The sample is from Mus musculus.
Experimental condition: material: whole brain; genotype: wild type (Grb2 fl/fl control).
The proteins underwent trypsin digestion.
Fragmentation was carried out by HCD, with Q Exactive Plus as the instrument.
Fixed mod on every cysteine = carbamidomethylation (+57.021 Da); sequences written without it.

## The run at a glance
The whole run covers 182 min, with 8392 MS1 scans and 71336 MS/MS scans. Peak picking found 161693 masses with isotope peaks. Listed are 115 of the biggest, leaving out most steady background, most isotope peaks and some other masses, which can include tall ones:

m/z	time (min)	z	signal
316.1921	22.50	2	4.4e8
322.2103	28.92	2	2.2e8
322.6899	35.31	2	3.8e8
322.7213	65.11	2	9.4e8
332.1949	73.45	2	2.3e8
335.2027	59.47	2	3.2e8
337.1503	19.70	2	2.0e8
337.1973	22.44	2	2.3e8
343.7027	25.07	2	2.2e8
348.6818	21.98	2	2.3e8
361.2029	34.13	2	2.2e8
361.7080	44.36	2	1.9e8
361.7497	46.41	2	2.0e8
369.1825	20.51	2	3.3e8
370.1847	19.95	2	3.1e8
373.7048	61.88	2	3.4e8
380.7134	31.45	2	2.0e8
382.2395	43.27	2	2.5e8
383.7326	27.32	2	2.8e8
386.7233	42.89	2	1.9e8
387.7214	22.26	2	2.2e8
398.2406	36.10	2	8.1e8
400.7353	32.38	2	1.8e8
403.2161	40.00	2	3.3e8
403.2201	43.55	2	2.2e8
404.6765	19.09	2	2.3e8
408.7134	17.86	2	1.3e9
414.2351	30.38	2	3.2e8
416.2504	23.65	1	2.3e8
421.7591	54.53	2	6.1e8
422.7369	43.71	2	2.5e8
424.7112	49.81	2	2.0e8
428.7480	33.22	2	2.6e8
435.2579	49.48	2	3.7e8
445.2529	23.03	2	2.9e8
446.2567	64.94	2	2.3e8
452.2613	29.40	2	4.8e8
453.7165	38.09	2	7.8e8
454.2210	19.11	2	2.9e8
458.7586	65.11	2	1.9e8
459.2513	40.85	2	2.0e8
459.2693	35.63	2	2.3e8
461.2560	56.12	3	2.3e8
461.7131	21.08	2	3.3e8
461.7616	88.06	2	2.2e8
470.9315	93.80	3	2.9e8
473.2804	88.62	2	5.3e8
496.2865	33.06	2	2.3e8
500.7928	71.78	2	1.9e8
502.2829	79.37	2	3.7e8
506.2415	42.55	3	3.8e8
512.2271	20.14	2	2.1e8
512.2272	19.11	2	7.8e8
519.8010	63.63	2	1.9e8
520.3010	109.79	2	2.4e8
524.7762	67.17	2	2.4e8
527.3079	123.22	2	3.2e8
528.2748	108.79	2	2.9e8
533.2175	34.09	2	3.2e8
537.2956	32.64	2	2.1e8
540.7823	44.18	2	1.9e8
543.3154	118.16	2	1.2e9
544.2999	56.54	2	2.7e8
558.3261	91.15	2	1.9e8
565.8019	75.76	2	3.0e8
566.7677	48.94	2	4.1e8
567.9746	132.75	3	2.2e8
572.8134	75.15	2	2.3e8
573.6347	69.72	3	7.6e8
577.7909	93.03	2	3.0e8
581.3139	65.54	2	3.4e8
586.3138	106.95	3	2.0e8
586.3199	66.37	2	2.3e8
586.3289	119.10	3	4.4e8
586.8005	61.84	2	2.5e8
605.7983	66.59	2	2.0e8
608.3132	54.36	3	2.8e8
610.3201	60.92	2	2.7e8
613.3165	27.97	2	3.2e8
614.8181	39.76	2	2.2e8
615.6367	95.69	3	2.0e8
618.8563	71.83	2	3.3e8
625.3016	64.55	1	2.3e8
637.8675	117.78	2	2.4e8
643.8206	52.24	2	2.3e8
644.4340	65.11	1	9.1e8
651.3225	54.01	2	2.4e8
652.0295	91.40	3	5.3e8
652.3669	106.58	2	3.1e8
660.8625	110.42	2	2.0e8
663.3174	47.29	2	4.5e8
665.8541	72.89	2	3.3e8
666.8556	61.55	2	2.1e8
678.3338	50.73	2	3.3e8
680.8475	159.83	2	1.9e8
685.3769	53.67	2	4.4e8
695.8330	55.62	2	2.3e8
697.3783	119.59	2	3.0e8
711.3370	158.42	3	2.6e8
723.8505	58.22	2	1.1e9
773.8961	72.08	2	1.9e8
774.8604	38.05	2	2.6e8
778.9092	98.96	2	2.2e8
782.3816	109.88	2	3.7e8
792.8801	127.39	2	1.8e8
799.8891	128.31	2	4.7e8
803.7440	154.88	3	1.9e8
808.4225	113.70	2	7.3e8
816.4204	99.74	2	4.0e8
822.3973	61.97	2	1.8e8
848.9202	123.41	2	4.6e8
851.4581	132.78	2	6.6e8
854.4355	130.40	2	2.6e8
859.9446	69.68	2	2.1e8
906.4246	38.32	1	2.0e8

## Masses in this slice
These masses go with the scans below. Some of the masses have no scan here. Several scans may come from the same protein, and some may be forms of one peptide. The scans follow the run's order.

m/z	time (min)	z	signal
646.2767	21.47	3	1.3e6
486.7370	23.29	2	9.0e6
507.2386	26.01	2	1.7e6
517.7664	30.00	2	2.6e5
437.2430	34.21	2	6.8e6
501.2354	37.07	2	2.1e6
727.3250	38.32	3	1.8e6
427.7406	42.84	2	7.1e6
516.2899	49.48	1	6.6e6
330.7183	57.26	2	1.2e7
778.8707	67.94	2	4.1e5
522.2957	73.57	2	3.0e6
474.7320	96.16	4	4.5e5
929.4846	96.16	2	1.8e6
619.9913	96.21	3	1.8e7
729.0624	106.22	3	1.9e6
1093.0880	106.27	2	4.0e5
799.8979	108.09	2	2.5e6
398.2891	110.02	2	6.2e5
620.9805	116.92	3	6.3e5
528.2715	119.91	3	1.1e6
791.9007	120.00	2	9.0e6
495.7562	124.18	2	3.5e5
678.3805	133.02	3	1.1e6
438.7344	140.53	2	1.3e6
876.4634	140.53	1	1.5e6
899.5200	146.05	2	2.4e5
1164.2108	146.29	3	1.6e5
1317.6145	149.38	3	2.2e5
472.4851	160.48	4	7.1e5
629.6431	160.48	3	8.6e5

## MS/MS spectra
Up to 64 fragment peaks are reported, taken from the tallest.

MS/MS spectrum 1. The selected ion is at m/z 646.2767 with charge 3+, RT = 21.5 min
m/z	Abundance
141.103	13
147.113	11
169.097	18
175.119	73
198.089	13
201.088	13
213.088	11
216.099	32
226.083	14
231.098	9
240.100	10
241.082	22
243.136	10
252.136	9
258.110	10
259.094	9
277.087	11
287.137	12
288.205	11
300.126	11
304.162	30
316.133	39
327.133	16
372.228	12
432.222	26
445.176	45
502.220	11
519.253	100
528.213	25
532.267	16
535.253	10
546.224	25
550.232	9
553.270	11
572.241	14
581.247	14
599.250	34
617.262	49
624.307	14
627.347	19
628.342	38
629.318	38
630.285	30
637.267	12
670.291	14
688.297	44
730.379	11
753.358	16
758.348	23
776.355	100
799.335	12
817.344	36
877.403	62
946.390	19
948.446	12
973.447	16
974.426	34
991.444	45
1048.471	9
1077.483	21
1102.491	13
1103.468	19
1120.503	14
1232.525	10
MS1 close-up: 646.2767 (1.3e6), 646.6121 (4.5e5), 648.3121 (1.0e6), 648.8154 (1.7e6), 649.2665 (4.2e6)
Peptide: PAM[Oxidation]ETAAEENTEQSQER
Certainty: secure
Explained peaks: y1+ 175.119, y2+ 304.162, y3+ 432.222, y4+ 519.253, y6+ 776.355, y7+ 877.403, y8+ 991.444, b2+ 169.097, b3+ 316.133, b4+ 445.176, b5+ 546.224, b6+ 617.262, b7+ 688.297, b8+ 817.344, b9+ 946.390, y2-NH3+ 287.137, y5-NH3+ 630.285, y6-H2O+ 758.348, y8-NH3+ 974.426, y9-NH3+ 1103.468, b3-CH4SO+ 252.136, b5-H2O+ 528.213, b6-H2O+ 599.250, b7-H2O+ 670.291, b8-H2O+ 799.335, a2+ 141.103, NT-H2O internal 198.089, AE internal 201.088, ET-H2O internal 213.088, NT internal 216.099, ET internal 231.098, EQ-H2O internal 240.100, EE-H2O internal 241.082, EQ internal 258.110, EE internal 259.094, M[Oxidation]E internal 277.087

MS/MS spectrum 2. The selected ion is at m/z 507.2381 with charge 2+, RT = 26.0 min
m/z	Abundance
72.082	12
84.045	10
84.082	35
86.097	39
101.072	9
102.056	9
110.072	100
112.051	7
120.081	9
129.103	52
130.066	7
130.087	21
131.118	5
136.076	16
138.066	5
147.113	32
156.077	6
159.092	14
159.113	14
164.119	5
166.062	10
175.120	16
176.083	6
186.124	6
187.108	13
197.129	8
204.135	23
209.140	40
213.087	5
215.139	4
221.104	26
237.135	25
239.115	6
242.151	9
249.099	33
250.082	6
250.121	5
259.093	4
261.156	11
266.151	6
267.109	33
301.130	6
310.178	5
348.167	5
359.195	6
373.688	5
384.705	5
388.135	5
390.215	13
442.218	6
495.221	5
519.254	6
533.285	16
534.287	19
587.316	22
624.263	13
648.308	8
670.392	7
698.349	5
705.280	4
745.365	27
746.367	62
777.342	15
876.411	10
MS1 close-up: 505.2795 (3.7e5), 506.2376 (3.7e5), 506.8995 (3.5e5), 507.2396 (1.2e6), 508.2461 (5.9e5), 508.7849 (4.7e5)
Peptide: HVEEEWGK
Certainty: secure
Explained peaks: y1+ 147.113, y2+ 204.135, y3+ 390.215, y4+ 519.254, y6+ 777.342, y7+ 876.411, b2+ 237.135, b4+ 495.221, b5+ 624.263, y1-H2O+ 129.103, y1-NH3+ 130.087, y2-H2O+ 186.124, y2-NH3+ 187.108, b3-H2O+ 348.167, a2+ 209.140, EEE internal 388.135, Imm-V 72.082, Imm-E-H2O 84.045, Imm-K-NH3 84.082, Imm-E 102.056, Imm-H 110.072, Imm-W 159.092

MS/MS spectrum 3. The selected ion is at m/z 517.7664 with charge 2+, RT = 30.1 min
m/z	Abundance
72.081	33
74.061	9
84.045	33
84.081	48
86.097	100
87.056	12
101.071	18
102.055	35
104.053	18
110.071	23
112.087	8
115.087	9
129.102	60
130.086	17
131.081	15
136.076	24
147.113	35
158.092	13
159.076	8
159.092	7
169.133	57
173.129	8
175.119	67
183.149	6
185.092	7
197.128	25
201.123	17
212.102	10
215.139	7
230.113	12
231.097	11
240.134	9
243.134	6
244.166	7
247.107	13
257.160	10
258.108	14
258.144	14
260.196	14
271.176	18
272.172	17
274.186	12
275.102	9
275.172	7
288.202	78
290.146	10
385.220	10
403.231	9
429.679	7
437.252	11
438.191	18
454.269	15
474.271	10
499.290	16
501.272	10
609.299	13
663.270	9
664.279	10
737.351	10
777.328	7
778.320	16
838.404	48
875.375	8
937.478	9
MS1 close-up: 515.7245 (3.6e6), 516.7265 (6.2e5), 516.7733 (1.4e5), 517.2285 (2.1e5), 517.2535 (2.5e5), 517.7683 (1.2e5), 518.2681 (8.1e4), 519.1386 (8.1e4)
Peptide: PVTQGDVYR
Certainty: secure
Explained peaks: y1+ 175.119, y3+ 437.252, y5+ 609.299, y6+ 737.351, y7+ 838.404, y8+ 937.478, b2+ 197.128, y1-NH3+ 158.092, a2+ 169.133, Imm-V 72.081, Imm-T 74.061, Imm-Q-NH3 84.045, Imm-Q 101.071, Imm-R-NH3 112.087, Imm-Y 136.076

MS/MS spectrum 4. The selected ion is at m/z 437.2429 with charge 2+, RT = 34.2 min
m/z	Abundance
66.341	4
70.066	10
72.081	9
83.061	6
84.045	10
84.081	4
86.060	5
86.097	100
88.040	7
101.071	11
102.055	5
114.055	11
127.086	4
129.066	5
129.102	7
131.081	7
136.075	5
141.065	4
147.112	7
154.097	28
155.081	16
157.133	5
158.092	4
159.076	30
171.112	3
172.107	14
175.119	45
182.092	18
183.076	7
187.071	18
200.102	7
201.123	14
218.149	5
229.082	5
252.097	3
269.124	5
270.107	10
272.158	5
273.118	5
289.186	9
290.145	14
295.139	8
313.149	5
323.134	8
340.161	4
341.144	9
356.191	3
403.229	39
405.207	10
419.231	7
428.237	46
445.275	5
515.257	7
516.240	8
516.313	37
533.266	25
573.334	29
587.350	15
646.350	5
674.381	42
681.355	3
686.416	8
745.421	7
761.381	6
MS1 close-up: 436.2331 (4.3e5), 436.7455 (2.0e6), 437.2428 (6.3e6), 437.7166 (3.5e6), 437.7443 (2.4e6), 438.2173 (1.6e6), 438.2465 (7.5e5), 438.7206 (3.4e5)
Peptide: QASALIDR
Certainty: probable
Other contenders: ASQALQQK [outside chance]
Another sequence also explains some of the peaks.
Explained peaks for the leading candidate: y1+ 175.119, y2+ 290.145, y3+ 403.229, y4+ 516.313, y5+ 587.350, y6+ 674.381, y7+ 745.421, b2+ 200.102, y1-NH3+ 158.092, y2-NH3+ 273.118, b2-H2O+ 182.092, b2-NH3+ 183.076, b3-H2O+ 269.124, b3-NH3+ 270.107, b4-H2O+ 340.161, b4-NH3+ 341.144, b7-H2O+ 681.355, a1+ 101.071, a2+ 172.107, precursor-H2O++ 428.237, AS-CO internal 131.081, AS-H2O internal 141.065, AS internal 159.076, SAL internal 272.158, Imm-Q-NH3 84.045, Imm-L/I 86.097, Imm-D 88.040

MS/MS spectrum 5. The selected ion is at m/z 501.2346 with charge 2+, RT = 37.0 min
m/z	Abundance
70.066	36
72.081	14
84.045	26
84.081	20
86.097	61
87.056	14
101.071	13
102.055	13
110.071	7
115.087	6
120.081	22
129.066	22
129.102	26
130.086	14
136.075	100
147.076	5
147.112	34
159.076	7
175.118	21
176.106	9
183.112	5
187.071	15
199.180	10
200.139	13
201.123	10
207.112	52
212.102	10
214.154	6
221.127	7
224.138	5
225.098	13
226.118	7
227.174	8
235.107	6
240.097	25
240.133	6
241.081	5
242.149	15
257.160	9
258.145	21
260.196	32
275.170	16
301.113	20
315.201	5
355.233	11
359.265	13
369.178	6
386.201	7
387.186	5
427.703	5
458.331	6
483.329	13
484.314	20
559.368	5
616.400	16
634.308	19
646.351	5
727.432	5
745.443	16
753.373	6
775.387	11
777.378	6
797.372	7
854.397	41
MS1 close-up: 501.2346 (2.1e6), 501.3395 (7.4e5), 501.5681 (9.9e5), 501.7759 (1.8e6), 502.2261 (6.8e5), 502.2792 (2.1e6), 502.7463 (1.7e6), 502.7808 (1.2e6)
Peptide: SHWEDLSK
Certainty: uncertain
Explained peaks: y1+ 147.112, y6+ 777.378, b2+ 225.098, y1-H2O+ 129.102, y1-NH3+ 130.086, Imm-E-H2O 84.045, Imm-K-NH3 84.081, Imm-L/I 86.097, Imm-E 102.055, Imm-H 110.071

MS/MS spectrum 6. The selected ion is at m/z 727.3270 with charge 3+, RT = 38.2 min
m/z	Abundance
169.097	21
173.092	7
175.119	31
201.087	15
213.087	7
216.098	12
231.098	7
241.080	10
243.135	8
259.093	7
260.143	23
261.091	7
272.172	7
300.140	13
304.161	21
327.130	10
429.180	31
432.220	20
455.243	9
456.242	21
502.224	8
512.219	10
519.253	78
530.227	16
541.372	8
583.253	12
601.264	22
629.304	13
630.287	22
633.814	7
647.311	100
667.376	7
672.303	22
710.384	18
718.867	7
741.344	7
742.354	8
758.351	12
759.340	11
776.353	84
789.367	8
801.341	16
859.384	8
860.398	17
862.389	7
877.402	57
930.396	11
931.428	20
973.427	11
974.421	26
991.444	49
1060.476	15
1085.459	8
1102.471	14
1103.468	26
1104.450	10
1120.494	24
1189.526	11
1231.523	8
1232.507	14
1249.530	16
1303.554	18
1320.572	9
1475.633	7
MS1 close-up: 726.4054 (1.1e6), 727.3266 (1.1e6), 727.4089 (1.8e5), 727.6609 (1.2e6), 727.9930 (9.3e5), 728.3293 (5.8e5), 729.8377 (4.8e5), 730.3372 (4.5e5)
Relative to scan 1, this peptide measures about 243.15 Da heavier. The peaks in common include scan 1's y1+, y2+, y3+, y4+, y6+, y7+ and y8+. Moved by the same mass: scan 1's b5+ to 789.367 (b7+ here), b6+ to 860.398 (b8+ here), b8+ to 1060.476 (b10+ here), b9+ to 1189.526 (b11+ here).
Peptide: MKPAMETAAEENTEQSQER
Certainty: secure
Explained peaks: y1+ 175.119, y2+ 304.161, y3+ 432.220, y4+ 519.253, y5+ 647.311, y6+ 776.353, y7+ 877.402, y8+ 991.444, y9+ 1120.494, y10+ 1249.530, y11+ 1320.572, b2+ 260.143, b7+ 789.367, b8+ 860.398, b10+ 1060.476, b11+ 1189.526, b12+ 1303.554, y4-NH3+ 502.224, y5-H2O+ 629.304, y5-NH3+ 630.287, y6-H2O+ 758.351, y7-H2O+ 859.384, y8-H2O+ 973.427, y8-NH3+ 974.421, y9-H2O+ 1102.471, y9-NH3+ 1103.468, y10-H2O+ 1231.523, y10-NH3+ 1232.507, y13-NH3+ 1475.633, b17-NH3++ 930.396, PA internal 169.097, TA internal 173.092, AE internal 201.087, ET-H2O internal 213.087, NT internal 216.098, ET internal 231.098, EE-H2O internal 241.080, EE internal 259.093, ME internal 261.091, PAM internal 300.140, PAME internal 429.180, PAMET internal 530.227, PAMETA internal 601.264

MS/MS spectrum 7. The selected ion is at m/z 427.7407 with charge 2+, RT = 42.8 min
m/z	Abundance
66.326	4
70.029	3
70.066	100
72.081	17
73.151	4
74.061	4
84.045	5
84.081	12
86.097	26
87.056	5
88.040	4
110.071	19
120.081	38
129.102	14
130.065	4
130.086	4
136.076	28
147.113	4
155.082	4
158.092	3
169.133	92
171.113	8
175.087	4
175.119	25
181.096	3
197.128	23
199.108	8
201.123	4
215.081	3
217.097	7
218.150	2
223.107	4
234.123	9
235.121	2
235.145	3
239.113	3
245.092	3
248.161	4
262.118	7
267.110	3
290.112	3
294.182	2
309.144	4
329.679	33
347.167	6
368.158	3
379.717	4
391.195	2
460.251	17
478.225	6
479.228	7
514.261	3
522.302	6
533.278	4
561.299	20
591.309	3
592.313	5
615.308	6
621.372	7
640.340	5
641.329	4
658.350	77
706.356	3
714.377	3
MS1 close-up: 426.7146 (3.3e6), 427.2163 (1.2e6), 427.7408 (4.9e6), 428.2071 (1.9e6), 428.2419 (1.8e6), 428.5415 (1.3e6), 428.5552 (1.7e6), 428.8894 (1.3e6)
Peptide: PVPTLGDR
Certainty: secure
Explained peaks: y1+ 175.119, y3+ 347.167, y4+ 460.251, y5+ 561.299, y6+ 658.350, y6++ 329.679, b2+ 197.128, b3+ 294.182, y1-NH3+ 158.092, y6-H2O+ 640.340, y6-NH3+ 641.329, a2+ 169.133, LG internal 171.113, PT-H2O internal 181.096, PT internal 199.108, Imm-P 70.066, Imm-V 72.081, Imm-T 74.061, Imm-L/I 86.097, Imm-D 88.040

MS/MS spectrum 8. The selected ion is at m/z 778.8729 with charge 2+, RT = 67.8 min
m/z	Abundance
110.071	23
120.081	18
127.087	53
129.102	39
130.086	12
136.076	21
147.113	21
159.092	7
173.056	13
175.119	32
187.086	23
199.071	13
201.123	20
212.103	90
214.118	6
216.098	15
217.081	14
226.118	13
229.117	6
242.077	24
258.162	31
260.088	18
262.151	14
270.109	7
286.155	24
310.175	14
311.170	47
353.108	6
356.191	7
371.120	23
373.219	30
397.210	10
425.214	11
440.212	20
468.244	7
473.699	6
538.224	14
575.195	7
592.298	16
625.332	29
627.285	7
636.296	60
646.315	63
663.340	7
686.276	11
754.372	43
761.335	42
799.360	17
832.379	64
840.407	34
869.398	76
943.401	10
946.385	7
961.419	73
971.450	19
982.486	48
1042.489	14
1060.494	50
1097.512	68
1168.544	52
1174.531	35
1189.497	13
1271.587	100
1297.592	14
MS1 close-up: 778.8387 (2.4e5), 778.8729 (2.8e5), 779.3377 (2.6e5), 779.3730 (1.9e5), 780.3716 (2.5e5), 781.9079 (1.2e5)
Peptide: VWPNVEADGSEPTR
Certainty: secure
Explained peaks: y1+ 175.119, y3+ 373.219, y6+ 646.315, y7+ 761.335, y8+ 832.379, y9+ 961.419, y10+ 1060.494, y11+ 1174.531, y12+ 1271.587, y12++ 636.296, b2+ 286.155, y3-NH3+ 356.191, y9-H2O+ 943.401, y10-H2O+ 1042.489, y12-H2O++ 627.285, a2+ 258.162, DGS-H2O internal 242.077, DGS internal 260.088, PNV internal 311.170, PNVE internal 440.212, Imm-W 159.092

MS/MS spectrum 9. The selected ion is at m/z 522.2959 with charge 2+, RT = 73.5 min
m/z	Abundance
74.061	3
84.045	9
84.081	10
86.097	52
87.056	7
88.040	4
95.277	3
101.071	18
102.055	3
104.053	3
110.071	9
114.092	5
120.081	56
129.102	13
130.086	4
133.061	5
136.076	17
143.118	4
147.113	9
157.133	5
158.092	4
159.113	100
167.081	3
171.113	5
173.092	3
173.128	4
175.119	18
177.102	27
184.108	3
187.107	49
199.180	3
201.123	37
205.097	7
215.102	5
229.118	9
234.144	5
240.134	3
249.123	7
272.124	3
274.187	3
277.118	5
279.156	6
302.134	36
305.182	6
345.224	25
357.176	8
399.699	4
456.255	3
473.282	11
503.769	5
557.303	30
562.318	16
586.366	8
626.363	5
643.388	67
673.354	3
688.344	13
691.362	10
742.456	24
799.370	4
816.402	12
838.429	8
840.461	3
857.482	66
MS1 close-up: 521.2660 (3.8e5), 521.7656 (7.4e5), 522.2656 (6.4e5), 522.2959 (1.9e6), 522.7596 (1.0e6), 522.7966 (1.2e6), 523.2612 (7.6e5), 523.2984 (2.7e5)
Peptide: SVDVGLQGLR
Certainty: secure
Explained peaks: y1+ 175.119, y3+ 345.224, y4+ 473.282, y5+ 586.366, y6+ 643.388, y7+ 742.456, y8+ 857.482, b2+ 187.107, b3+ 302.134, y1-NH3+ 158.092, y4-NH3+ 456.255, y6-NH3+ 626.363, y8-NH3+ 840.461, a2+ 159.113, GL-CO internal 143.118, GL internal 171.113, VD internal 215.102, DVG internal 272.124, Imm-Q-NH3 84.045, Imm-L/I 86.097, Imm-D 88.040, Imm-Q 101.071
Probable co-eluting peptide: GFFEGSIASK (2+, m/z 521.76): y1+ 147.113, b2+ 205.097, y2+ 234.144, y3+ 305.182, y6+ 562.318, y7+ 691.362, y8+ 838.429

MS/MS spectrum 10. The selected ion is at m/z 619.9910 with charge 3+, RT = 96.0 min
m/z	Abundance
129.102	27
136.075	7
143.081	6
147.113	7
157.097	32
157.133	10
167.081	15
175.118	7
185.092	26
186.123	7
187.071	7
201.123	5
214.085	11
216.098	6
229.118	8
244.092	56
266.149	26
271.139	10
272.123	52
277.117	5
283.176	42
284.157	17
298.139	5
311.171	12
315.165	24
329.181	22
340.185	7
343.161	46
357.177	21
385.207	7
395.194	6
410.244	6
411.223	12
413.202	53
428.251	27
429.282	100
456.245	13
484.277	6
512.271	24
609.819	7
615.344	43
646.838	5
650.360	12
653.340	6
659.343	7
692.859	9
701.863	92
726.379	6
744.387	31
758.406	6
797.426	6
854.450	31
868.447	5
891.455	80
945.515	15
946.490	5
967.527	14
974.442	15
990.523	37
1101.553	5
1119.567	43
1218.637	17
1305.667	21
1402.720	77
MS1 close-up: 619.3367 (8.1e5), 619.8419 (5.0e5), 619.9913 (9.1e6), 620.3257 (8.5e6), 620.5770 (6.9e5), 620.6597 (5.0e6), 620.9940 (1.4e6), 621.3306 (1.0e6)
Peptide: VGDAIPSVEVFEGEPGKK
Certainty: secure
Explained peaks: y1+ 147.113, y4+ 429.282, y6+ 615.344, y7+ 744.387, y8+ 891.455, y9+ 990.523, y10+ 1119.567, y11+ 1218.637, y11++ 609.819, y12+ 1305.667, y12++ 653.340, y13+ 1402.720, y13++ 701.863, y14++ 758.406, b2+ 157.097, b3+ 272.123, b4+ 343.161, b5+ 456.245, b9+ 868.447, y7-H2O+ 726.379, y10-H2O+ 1101.553, y13-H2O++ 692.859, a2+ 129.102, a4+ 315.165, a5+ 428.251, PS-H2O internal 167.081, PS internal 185.092, GK internal 186.123, DA internal 187.071, VE-CO internal 201.123, VE internal 229.118, GDA internal 244.092, FE internal 277.117, PGK internal 283.176, GDAI internal 357.177, PSVE internal 413.202, PSVEV internal 512.271, PSVEVF internal 659.343

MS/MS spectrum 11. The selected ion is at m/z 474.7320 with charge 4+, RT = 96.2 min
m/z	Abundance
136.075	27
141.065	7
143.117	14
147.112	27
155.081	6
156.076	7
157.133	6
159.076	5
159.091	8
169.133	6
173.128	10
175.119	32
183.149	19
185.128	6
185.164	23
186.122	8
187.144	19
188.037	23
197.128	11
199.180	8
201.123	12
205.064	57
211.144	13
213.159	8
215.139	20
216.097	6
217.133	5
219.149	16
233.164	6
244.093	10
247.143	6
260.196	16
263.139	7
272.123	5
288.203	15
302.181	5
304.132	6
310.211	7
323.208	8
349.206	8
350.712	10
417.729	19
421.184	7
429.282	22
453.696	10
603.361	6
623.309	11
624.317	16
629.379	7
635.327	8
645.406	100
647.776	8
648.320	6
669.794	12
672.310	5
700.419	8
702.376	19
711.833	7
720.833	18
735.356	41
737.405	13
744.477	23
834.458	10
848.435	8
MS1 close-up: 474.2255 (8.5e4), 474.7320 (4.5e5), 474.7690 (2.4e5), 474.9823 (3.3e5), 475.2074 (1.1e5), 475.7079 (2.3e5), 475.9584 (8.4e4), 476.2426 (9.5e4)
Peptide: VGDAIPSVEVFEGEPGKK and a calcium ion in place of two protons (+37.947 Da), position not fixed by the fragments
Certainty: uncertain
Explained peaks: y1+ 147.112, y4+ 429.282, y12++ 672.310, y13++ 720.833, b3+ 272.123, y13-H2O++ 711.833

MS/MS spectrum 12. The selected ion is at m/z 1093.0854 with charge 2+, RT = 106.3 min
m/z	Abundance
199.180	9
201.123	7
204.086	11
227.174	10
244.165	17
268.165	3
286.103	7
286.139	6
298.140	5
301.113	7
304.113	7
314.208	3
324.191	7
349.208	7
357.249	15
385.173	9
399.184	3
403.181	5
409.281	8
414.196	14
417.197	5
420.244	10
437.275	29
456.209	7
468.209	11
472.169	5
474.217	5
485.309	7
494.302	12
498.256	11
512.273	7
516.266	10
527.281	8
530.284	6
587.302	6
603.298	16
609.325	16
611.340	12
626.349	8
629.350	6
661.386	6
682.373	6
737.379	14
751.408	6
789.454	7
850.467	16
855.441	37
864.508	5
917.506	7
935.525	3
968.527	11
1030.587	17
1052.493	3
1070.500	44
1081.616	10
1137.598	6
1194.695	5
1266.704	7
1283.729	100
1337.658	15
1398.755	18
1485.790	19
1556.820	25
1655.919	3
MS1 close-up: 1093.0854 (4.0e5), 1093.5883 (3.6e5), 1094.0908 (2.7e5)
Peptide: LLSDTVASDPGVLQQQLATTK
Certainty: secure
Explained peaks: y3+ 349.208, y4+ 420.244, y6+ 661.386, y7+ 789.454, y8+ 917.506, y9+ 1030.587, y12+ 1283.729, y13+ 1398.755, y14+ 1485.790, y15+ 1556.820, y16+ 1655.919, b2+ 227.174, b3+ 314.208, b5+ 530.284, b6+ 629.350, y12-NH3+ 1266.704, b5-H2O+ 512.273, b6-H2O+ 611.340, b7-H2O+ 682.373, a2+ 199.180, SDT-H2O internal 286.103, SDT internal 304.113, SDTV internal 403.181, LSDT internal 417.197

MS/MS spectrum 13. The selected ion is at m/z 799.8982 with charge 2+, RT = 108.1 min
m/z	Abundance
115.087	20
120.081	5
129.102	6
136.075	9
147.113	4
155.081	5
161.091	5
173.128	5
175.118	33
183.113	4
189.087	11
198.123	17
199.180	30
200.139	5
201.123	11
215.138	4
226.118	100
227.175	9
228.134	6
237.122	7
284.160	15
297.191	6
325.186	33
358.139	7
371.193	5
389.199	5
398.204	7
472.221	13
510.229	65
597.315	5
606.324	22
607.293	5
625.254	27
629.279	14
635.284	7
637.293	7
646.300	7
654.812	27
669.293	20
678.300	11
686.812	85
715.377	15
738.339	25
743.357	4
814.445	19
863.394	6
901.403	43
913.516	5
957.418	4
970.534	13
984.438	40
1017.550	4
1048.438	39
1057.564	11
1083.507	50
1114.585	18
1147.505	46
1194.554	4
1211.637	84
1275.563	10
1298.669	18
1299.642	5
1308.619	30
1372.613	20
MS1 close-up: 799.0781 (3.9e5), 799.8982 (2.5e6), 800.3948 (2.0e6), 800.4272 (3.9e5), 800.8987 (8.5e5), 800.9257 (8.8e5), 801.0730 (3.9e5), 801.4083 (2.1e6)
Peptide: LLPQVM[Oxidation]YLDGYDR
Certainty: secure
Explained peaks: y1+ 175.118, y4+ 510.229, y5+ 625.254, y6+ 738.339, y7+ 901.403, y8+ 1048.438, y9+ 1147.505, y10+ 1275.563, y11+ 1372.613, y11++ 686.812, y12++ 743.357, b2+ 227.175, y8-CH4SO+ 984.438, y9-CH4SO+ 1083.507, y10-H2O++ 629.279, y11-CH4SO+ 1308.619, y11-CH4SO++ 654.812, y11-NH3++ 678.300, a2+ 199.180, PQV internal 325.186, PQVM[Oxidation] internal 472.221, PQVM[Oxidation]Y internal 635.284, Imm-Y 136.075

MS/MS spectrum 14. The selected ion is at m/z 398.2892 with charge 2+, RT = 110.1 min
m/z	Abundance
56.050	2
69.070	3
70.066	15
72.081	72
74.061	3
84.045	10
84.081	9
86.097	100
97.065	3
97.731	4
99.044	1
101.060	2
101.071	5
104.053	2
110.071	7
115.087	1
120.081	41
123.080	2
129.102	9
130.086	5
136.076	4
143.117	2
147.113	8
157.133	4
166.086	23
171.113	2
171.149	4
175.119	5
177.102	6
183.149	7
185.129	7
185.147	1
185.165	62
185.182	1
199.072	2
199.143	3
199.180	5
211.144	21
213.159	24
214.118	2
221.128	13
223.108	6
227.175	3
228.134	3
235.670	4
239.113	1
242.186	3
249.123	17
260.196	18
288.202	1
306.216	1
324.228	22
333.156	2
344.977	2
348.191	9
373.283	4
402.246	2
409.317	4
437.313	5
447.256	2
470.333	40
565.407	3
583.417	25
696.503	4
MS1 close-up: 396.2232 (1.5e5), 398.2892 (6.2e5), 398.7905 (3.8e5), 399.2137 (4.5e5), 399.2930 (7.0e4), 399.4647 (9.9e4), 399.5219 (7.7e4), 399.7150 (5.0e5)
Peptide: VILPILK
Certainty: uncertain
Other contenders: VILPLLK [uncertain]; VIIPLLK [outside chance]
The I/L forms fit the peaks equally well.
Explained peaks for the leading candidate: y1+ 147.113, y2+ 260.196, y3+ 373.283, y4+ 470.333, y4++ 235.670, y5+ 583.417, y6+ 696.503, b2+ 213.159, y1-H2O+ 129.102, y1-NH3+ 130.086, y2-H2O+ 242.186, a2+ 185.165, LP-CO internal 183.149, IL-CO internal 199.180, LP internal 211.144, IL internal 227.175, ILP internal 324.228, ILPI internal 437.313, Imm-P 70.066, Imm-V 72.081, Imm-K-NH3 84.081, Imm-L/I 86.097

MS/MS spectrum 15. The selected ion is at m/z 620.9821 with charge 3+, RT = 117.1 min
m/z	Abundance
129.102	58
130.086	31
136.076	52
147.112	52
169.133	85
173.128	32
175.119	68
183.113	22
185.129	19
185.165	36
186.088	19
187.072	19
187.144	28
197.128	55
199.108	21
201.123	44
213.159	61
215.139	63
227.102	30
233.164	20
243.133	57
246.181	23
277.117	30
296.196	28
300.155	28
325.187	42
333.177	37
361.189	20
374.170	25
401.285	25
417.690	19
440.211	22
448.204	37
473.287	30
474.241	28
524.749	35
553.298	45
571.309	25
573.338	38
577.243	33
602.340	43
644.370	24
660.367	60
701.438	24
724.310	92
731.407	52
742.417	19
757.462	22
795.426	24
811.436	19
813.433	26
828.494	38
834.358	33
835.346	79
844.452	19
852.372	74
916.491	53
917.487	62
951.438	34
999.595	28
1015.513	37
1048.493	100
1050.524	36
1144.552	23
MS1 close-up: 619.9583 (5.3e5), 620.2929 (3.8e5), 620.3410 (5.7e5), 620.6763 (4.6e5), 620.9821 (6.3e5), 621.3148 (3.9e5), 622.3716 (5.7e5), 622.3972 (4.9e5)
Peptide: LTVADALEPVQFEDGEK
Certainty: secure
Explained peaks: y1+ 147.112, y3+ 333.177, y4+ 448.204, y5+ 577.243, y6+ 724.310, y7+ 852.372, y8+ 951.438, y9+ 1048.493, y9++ 524.749, b2+ 215.139, b6+ 571.309, b8+ 813.433, y1-H2O+ 129.102, y1-NH3+ 130.086, y7-H2O+ 834.358, y7-NH3+ 835.346, b2-H2O+ 197.128, b3-H2O+ 296.196, b6-H2O+ 553.298, b8-H2O+ 795.426, a2+ 187.144, DAL internal 300.155, PVQ internal 325.187
Probable co-eluting peptide: QTVLTAAGSIGQASGDLLR (3+, m/z 620.01): y1+ 175.119, y3+ 401.285, y5+ 573.338, y6+ 660.367, y7+ 731.407

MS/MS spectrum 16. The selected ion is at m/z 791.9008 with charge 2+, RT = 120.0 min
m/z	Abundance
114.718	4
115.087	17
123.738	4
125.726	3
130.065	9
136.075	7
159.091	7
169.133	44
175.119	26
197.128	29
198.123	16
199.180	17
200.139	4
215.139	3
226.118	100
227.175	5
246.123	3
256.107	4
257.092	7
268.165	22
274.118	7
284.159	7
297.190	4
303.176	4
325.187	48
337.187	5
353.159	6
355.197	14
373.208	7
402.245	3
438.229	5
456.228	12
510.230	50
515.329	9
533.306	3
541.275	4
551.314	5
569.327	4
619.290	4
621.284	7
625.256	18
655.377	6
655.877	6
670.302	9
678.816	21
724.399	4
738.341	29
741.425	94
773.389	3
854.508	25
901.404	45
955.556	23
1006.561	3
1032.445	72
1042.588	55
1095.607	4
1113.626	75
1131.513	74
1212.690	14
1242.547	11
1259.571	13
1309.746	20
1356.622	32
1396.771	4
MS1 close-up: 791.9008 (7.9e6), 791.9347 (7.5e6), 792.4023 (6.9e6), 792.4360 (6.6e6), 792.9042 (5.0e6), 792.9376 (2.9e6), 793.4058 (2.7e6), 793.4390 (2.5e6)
Against scan 13, this peptide measures about 15.99 Da lighter. The peaks in common include scan 13's b2+, y1+, y4+, y5+, y6+ and y7+. Moved by the same mass, divided by the ion's charge: that scan's y8+ to 1032.445, y9+ to 1131.513, y10+ to 1259.571, y11+ to 1356.622, y11++ to 678.816.
Peptide: LLPQVMYLDGYDR
Certainty: secure
Explained peaks: y1+ 175.119, y4+ 510.230, y5+ 625.256, y6+ 738.341, y7+ 901.404, y8+ 1032.445, y9+ 1131.513, y10+ 1259.571, y11+ 1356.622, y11++ 678.816, b2+ 227.175, y10-NH3+ 1242.547, y10-H2O++ 621.284, y11-NH3++ 670.302, a2+ 199.180, PQV internal 325.187, PQVM internal 456.228, PQVMY internal 619.290, Imm-Y 136.075

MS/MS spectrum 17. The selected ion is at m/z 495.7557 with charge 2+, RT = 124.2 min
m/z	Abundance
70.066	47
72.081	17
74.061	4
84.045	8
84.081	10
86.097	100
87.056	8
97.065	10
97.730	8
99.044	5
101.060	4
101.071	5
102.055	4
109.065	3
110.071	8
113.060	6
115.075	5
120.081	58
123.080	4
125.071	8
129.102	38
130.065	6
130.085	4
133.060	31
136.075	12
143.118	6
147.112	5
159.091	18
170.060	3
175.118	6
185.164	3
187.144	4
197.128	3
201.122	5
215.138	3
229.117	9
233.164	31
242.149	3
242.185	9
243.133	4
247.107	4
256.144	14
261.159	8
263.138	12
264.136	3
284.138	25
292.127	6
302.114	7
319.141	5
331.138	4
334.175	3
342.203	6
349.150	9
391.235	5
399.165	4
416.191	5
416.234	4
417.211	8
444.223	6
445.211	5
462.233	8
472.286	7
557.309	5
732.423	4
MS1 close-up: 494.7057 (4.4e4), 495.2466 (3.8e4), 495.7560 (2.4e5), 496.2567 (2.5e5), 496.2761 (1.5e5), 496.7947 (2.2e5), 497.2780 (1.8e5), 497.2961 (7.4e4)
Peptide: QYGIIPWN
Certainty: secure
Explained peaks: y1+ 133.060, y2+ 319.141, y3+ 416.191, b2+ 292.127, b3+ 349.150, b4+ 462.233, y2-NH3+ 302.114, y3-NH3+ 399.165, b3-H2O+ 331.138, b4-H2O+ 444.223, b4-NH3+ 445.211, b5-H2O+ 557.309, a1+ 101.071, a2+ 264.136, PW-CO internal 256.144, PW internal 284.138, YGI internal 334.175, Imm-P 70.066, Imm-Q-NH3 84.045, Imm-L/I 86.097, Imm-N 87.056, Imm-Y 136.075, Imm-W 159.091

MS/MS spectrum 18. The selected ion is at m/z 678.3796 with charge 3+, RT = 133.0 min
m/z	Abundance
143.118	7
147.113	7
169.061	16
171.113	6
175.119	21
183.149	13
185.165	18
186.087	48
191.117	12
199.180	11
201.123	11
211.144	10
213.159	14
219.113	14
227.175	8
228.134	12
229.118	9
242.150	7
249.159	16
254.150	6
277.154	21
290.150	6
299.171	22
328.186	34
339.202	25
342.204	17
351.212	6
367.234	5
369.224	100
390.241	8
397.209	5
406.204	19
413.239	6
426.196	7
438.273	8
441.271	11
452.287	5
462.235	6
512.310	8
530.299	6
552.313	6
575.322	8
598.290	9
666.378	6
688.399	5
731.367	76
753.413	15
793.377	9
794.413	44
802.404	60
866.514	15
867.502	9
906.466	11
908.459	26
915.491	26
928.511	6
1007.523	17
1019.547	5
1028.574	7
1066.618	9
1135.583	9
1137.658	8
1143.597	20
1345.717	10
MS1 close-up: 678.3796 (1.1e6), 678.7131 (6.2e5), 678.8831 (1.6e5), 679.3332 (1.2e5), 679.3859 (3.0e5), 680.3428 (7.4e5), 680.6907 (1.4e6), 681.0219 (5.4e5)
Peptide: GQIYILPIQVNPVNDPPR
Certainty: secure
Explained peaks: y1+ 175.119, y3+ 369.224, y5+ 598.290, y7+ 794.413, y8+ 908.459, y9+ 1007.523, y10+ 1135.583, y12+ 1345.717, b2+ 186.087, b3+ 299.171, b4+ 462.235, b5+ 575.322, b6+ 688.399, y3-H2O+ 351.212, b2-NH3+ 169.061, PIQ internal 339.202, IYI internal 390.241, PVND internal 426.196, PIQV internal 438.273, LPIQ internal 452.287, PIQVN internal 552.313

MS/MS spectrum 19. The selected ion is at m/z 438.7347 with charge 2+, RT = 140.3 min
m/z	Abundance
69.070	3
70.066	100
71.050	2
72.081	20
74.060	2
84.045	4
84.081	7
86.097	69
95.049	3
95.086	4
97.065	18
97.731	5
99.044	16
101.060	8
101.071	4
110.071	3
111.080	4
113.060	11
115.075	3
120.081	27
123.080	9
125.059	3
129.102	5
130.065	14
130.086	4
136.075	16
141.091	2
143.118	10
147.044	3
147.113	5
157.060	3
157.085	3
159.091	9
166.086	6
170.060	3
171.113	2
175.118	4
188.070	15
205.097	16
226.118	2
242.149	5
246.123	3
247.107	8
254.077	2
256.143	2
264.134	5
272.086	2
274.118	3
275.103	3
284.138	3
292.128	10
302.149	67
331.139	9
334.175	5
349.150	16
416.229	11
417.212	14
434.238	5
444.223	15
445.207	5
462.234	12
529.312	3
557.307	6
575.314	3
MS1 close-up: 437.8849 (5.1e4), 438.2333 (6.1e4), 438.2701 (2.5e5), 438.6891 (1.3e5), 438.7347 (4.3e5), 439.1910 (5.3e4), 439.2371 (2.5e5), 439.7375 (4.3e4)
Against scan 17, this peptide measures about 114.04 Da lighter. The peaks in common include scan 17's b2+, b3+ and b4+. Moved by the same mass: that scan's y2+ to 205.097 (y1+ here), y3+ to 302.149 (y2+ here).
Peptide: QYGIIPW
Certainty: secure
Explained peaks: y1+ 205.097, y2+ 302.149, b2+ 292.128, b3+ 349.150, b4+ 462.234, b5+ 575.314, y2-H2O+ 284.138, b2-H2O+ 274.118, b2-NH3+ 275.103, b3-H2O+ 331.139, b4-H2O+ 444.223, b4-NH3+ 445.207, b5-H2O+ 557.307, a1+ 101.071, a2+ 264.134, a4+ 434.238, GI-CO internal 143.118, GI internal 171.113, YGI internal 334.175, Imm-P 70.066, Imm-Q-NH3 84.045, Imm-L/I 86.097, Imm-Y 136.075, Imm-W 159.091

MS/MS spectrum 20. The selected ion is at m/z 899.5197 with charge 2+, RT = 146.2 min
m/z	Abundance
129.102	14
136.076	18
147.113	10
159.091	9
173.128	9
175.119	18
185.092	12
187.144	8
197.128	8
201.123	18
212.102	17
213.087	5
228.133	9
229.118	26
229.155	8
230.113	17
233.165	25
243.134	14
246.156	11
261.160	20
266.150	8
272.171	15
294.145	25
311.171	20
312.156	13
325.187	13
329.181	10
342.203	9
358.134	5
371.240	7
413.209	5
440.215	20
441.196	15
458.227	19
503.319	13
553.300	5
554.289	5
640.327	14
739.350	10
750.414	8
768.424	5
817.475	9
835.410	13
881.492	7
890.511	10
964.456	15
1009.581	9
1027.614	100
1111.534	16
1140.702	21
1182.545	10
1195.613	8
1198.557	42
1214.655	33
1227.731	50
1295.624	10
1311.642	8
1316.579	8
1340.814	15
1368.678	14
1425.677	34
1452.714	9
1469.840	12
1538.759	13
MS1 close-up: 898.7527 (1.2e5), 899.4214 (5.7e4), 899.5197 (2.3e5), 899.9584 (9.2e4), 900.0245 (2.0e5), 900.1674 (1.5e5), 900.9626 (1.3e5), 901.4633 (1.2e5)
Peptide: QTVEISLPLNTVGSVLK
Certainty: secure
Explained peaks: y1+ 147.113, y5+ 503.319, y8+ 817.475, y10+ 1027.614, y11+ 1140.702, y12+ 1227.731, y13+ 1340.814, b2+ 230.113, b3+ 329.181, b4+ 458.227, y1-H2O+ 129.102, b2-H2O+ 212.102, b2-NH3+ 213.087, b3-H2O+ 311.171, b3-NH3+ 312.156, b4-H2O+ 440.215, b4-NH3+ 441.196, b5-H2O+ 553.300, b6-H2O+ 640.327, precursor-H2O++ 890.511, TV-CO internal 173.128, TV internal 201.123, LN internal 228.133, VE internal 229.118, EI internal 243.134, PLN internal 325.187, VEI internal 342.203

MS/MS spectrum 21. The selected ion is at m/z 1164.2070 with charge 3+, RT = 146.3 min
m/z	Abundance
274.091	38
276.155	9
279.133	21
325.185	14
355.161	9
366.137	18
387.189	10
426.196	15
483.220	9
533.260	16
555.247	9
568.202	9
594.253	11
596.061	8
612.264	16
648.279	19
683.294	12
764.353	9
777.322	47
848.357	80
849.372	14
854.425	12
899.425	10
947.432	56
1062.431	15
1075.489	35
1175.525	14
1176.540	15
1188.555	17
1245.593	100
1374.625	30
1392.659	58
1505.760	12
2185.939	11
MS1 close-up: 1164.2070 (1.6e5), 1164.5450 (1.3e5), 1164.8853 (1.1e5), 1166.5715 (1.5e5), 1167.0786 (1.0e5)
Peptide: DAGPN[Deamidated]GVASYELQAGPEAQELFGLQVAEDQEEK
Certainty: probable
Explained peaks: y2+ 276.155, y4+ 533.260, y5+ 648.279, y6+ 777.322, y7+ 848.357, y8+ 947.432, y9+ 1075.489, y10+ 1188.555, y11+ 1245.593, y12+ 1392.659, y13+ 1505.760, b7+ 612.264, b8+ 683.294, b11+ 1062.431, b12+ 1175.525, b14+ 1374.625, y3-H2O+ 387.189, b7-H2O+ 594.253, AGPE internal 355.161, PEAQ internal 426.196

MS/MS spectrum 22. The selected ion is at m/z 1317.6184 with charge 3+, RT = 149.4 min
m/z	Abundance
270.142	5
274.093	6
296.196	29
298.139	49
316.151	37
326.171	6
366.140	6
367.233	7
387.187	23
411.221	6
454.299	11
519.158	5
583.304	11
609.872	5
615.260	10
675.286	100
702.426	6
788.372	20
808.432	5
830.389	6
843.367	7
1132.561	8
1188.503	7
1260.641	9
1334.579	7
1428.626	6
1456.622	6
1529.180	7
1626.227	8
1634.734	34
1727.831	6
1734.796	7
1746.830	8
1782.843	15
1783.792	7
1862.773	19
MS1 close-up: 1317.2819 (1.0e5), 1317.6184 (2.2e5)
Peptide: DTVAPVVPDLSSDIDTSNFDDLEEDKGDEETFPIPK as its M+1 isotope
Certainty: probable
Explained peaks: y4+ 454.299, y6+ 702.426, y10+ 1132.561, y11+ 1260.641, y15+ 1746.830, y25++ 1428.626, y29++ 1634.734, b3+ 316.151, b4+ 387.187, b6+ 583.304, y29-NH3++ 1626.227, b3-H2O+ 298.139, PVV internal 296.196, PDL internal 326.171, VAPV internal 367.233, VVPD internal 411.221, PDLSSD internal 615.260

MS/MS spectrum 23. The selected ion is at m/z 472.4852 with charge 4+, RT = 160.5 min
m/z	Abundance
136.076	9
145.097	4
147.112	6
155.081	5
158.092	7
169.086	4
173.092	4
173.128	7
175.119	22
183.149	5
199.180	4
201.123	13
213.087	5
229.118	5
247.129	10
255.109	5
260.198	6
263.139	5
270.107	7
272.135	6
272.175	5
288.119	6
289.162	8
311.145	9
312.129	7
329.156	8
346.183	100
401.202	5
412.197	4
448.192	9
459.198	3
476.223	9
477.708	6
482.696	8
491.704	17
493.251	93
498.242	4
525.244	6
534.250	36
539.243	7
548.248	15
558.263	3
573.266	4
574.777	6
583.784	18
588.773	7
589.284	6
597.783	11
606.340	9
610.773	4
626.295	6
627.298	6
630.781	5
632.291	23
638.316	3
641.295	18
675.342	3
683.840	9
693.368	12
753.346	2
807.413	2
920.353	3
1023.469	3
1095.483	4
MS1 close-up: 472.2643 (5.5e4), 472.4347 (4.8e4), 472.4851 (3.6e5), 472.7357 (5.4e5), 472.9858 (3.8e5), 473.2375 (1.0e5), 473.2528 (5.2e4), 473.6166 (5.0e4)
Peptide: ATDLLLDDSLVSLFGNR plus a calcium ion in place of two protons (+37.947 Da), site not determined
Certainty: probable
Explained peaks: y1+ 175.119, y2+ 289.162, y3+ 346.183, y4+ 493.251, y4++ 247.129, y5+ 606.340, y6+ 693.368, y11++ 630.781, b2+ 173.092, b3+ 288.119, b4+ 401.202, b10+ 1095.483, y1-NH3+ 158.092, y2-NH3+ 272.135, y3-NH3+ 329.156, y4-NH3+ 476.223, b2-H2O+ 155.081, b3-H2O+ 270.107, a2+ 145.097, SL-CO internal 173.128, SL internal 201.123, DL internal 229.118

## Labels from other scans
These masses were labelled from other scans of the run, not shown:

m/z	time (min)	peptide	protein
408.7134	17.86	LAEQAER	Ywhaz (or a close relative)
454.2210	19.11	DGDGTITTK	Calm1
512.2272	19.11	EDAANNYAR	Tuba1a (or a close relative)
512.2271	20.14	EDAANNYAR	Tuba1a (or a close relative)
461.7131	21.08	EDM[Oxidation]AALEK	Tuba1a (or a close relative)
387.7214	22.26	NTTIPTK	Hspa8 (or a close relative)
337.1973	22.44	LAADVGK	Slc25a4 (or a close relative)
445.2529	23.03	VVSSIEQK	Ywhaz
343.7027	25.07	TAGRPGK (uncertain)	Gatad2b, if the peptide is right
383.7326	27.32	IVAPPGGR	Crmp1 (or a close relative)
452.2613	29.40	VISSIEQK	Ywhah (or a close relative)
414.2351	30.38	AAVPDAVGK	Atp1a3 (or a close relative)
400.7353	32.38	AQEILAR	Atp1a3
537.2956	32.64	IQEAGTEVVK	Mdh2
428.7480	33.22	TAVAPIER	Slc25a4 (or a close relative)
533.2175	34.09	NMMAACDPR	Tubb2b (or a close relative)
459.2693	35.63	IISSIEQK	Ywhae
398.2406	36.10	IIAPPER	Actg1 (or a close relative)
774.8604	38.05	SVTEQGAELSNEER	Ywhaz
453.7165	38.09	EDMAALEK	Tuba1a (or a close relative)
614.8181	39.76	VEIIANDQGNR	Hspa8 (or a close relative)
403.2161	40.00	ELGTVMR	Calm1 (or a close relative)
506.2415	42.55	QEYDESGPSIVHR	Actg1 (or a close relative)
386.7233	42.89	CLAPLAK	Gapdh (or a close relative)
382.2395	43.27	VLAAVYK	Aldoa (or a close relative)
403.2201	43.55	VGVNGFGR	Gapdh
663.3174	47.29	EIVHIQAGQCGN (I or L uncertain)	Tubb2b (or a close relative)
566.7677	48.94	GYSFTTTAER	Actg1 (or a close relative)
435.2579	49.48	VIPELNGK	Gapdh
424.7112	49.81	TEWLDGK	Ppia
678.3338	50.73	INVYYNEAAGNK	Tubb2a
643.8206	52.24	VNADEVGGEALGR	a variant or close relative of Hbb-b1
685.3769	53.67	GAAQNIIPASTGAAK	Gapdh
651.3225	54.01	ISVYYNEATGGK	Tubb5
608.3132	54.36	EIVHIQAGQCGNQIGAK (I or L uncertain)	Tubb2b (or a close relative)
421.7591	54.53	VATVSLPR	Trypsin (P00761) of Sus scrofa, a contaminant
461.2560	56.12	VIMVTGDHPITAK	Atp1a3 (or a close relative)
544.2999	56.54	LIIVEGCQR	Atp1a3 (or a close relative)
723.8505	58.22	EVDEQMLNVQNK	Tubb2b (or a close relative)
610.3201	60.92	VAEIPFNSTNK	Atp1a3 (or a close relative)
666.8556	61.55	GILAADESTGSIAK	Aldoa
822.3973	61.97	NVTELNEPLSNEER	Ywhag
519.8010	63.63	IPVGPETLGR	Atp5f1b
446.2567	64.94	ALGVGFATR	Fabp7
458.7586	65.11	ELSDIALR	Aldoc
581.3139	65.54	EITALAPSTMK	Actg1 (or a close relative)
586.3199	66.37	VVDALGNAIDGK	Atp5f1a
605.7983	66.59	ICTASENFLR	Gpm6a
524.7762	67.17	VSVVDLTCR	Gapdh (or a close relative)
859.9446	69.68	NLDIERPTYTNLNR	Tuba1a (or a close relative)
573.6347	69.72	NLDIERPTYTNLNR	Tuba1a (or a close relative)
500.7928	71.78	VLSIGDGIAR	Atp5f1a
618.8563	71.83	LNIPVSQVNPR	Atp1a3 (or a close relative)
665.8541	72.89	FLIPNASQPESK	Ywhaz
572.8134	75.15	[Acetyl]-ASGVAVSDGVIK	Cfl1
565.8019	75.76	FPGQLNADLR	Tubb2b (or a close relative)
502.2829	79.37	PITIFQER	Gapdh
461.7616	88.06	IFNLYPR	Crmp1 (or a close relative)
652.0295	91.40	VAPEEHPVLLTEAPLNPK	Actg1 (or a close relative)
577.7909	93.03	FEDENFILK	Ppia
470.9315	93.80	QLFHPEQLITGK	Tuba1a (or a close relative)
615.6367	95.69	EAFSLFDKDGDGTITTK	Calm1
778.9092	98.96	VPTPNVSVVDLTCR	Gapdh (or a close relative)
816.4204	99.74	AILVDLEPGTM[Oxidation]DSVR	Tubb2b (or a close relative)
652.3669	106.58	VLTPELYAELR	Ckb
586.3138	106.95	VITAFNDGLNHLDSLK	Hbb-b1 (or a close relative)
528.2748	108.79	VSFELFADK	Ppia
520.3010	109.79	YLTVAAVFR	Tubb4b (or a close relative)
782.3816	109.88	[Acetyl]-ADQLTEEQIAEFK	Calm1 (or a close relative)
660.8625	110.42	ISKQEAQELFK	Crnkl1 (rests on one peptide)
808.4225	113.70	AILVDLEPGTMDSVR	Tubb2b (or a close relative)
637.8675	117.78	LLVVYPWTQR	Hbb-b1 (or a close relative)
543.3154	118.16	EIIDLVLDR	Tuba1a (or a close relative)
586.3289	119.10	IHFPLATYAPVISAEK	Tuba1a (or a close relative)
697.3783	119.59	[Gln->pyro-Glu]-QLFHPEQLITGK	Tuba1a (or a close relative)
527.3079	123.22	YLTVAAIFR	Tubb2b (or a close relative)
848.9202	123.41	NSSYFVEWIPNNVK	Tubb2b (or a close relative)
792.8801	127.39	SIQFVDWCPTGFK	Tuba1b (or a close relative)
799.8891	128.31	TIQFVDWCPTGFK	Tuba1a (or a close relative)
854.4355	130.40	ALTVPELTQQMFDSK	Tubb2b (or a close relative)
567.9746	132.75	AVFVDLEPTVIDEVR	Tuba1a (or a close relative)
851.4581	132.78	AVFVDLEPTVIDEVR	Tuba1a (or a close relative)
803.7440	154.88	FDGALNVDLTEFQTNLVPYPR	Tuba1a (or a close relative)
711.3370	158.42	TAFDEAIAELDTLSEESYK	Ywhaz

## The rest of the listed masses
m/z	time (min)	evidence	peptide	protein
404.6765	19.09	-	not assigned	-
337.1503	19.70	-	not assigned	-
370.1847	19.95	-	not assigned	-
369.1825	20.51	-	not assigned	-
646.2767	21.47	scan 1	PAM[Oxidation]ETAAEENTEQSQER	Gpm6b
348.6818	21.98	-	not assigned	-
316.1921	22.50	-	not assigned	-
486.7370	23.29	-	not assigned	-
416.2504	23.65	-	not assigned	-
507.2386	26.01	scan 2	HVEEEWGK	Macf1
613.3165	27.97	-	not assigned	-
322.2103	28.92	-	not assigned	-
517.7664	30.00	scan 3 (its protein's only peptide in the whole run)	PVTQGDVYR	Rock1 (rests on one peptide)
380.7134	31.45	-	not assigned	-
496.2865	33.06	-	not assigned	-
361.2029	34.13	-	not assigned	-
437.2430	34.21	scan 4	QASALIDR	-
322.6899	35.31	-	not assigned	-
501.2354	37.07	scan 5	SHWEDLSK (uncertain)	Macf1, if the peptide is right
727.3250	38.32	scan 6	MKPAMETAAEENTEQSQER	Gpm6b
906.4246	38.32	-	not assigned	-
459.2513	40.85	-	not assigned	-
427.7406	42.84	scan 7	PVPTLGDR	a variant or close relative of Gpm6b
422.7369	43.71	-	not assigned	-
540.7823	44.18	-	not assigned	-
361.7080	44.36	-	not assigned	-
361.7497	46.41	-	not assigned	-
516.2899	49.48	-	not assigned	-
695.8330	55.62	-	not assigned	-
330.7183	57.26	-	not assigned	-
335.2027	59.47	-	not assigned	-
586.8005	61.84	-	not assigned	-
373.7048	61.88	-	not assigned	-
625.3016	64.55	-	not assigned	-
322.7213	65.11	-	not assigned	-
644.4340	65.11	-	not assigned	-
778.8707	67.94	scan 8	VWPNVEADGSEPTR	Pik3c3
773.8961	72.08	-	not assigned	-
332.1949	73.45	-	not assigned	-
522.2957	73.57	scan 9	SVDVGLQGLR	Sestd1
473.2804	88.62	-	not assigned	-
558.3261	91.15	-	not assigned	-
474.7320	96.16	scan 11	VGDAIPSVEVFEGEPGKK, carrying a calcium ion in place of two protons (+37.947 Da) at an undetermined site (only a guess)	Prdx5, if the peptide is right
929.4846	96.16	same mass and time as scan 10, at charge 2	VGDAIPSVEVFEGEPGKK	Prdx5
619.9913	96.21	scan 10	VGDAIPSVEVFEGEPGKK	Prdx5
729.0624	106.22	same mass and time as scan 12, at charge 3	LLSDTVASDPGVLQQQLATTK	Macf1
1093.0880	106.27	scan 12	LLSDTVASDPGVLQQQLATTK	Macf1
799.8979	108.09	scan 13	LLPQVM[Oxidation]YLDGYDR	Anp32a
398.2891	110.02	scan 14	VILPILK (I or L uncertain)	Sestd1 (or a close relative)
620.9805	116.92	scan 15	LTVADALEPVQFEDGEK	Prkar1b
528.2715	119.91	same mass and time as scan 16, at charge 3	LLPQVMYLDGYDR	Anp32a
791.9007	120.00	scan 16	LLPQVMYLDGYDR	Anp32a
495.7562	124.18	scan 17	QYGIIPWN	Gpm6b
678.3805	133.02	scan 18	GQIYILPIQVNPVNDPPR	Cspg4
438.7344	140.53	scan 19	QYGIIPW	Gpm6b
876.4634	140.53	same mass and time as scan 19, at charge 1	QYGIIPW	Gpm6b
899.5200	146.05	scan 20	QTVEISLPLNTVGSVLK	Ap1b1
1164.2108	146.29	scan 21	DAGPN[Deamidated]GVASYELQAGPEAQELFGLQVAEDQEEK	Pcdh1
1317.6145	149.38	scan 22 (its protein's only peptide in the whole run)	DTVAPVVPDLSSDIDTSNFDDLEEDKGDEETFPIPK as its M+1 isotope	Rock1 (rests on one peptide)
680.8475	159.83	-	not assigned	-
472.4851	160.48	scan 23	ATDLLLDDSLVSLFGNR with a calcium ion in place of two protons (+37.947 Da) (unlocalised)	Prdx5
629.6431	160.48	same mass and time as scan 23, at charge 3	ATDLLLDDSLVSLFGNR with a calcium ion in place of two protons (+37.947 Da) (unlocalised)	Prdx5

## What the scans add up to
- Scans 1, 6, 7, 17 and 19: 5 peptides of Neuronal membrane glycoprotein M6-b (Gpm6b, P35803) or of its close relatives.
- Scans 2 and 12: 2 peptides of Microtubule-actin cross-linking factor 1, isoforms 1/2/3/4 (Macf1, Q9QXZ0). These scans cover residues 400-407 and 3987-4007 of its 7354 residues. Scan 5 may belong here too.
- Scans 3 and 22: 2 peptides of Rho-associated protein kinase 1 (Rock1, P70335). These scans cover residues 350-385 and 1178-1186 of its 1354 residues.
- Scans 9 and 14: 2 peptides of SEC14 domain and spectrin repeat-containing protein 1 (Sestd1, Q80UK0). These scans cover residues 5-11 and 426-435 of its 696 residues. 1 of the peptides could also come from a close relative.
- Scans 10 and 23: 2 peptides of Peroxiredoxin-5, mitochondrial (Prdx5, P99029). These scans cover residues 54-71 and 156-172 of its 210 residues. Scan 11 may belong here too.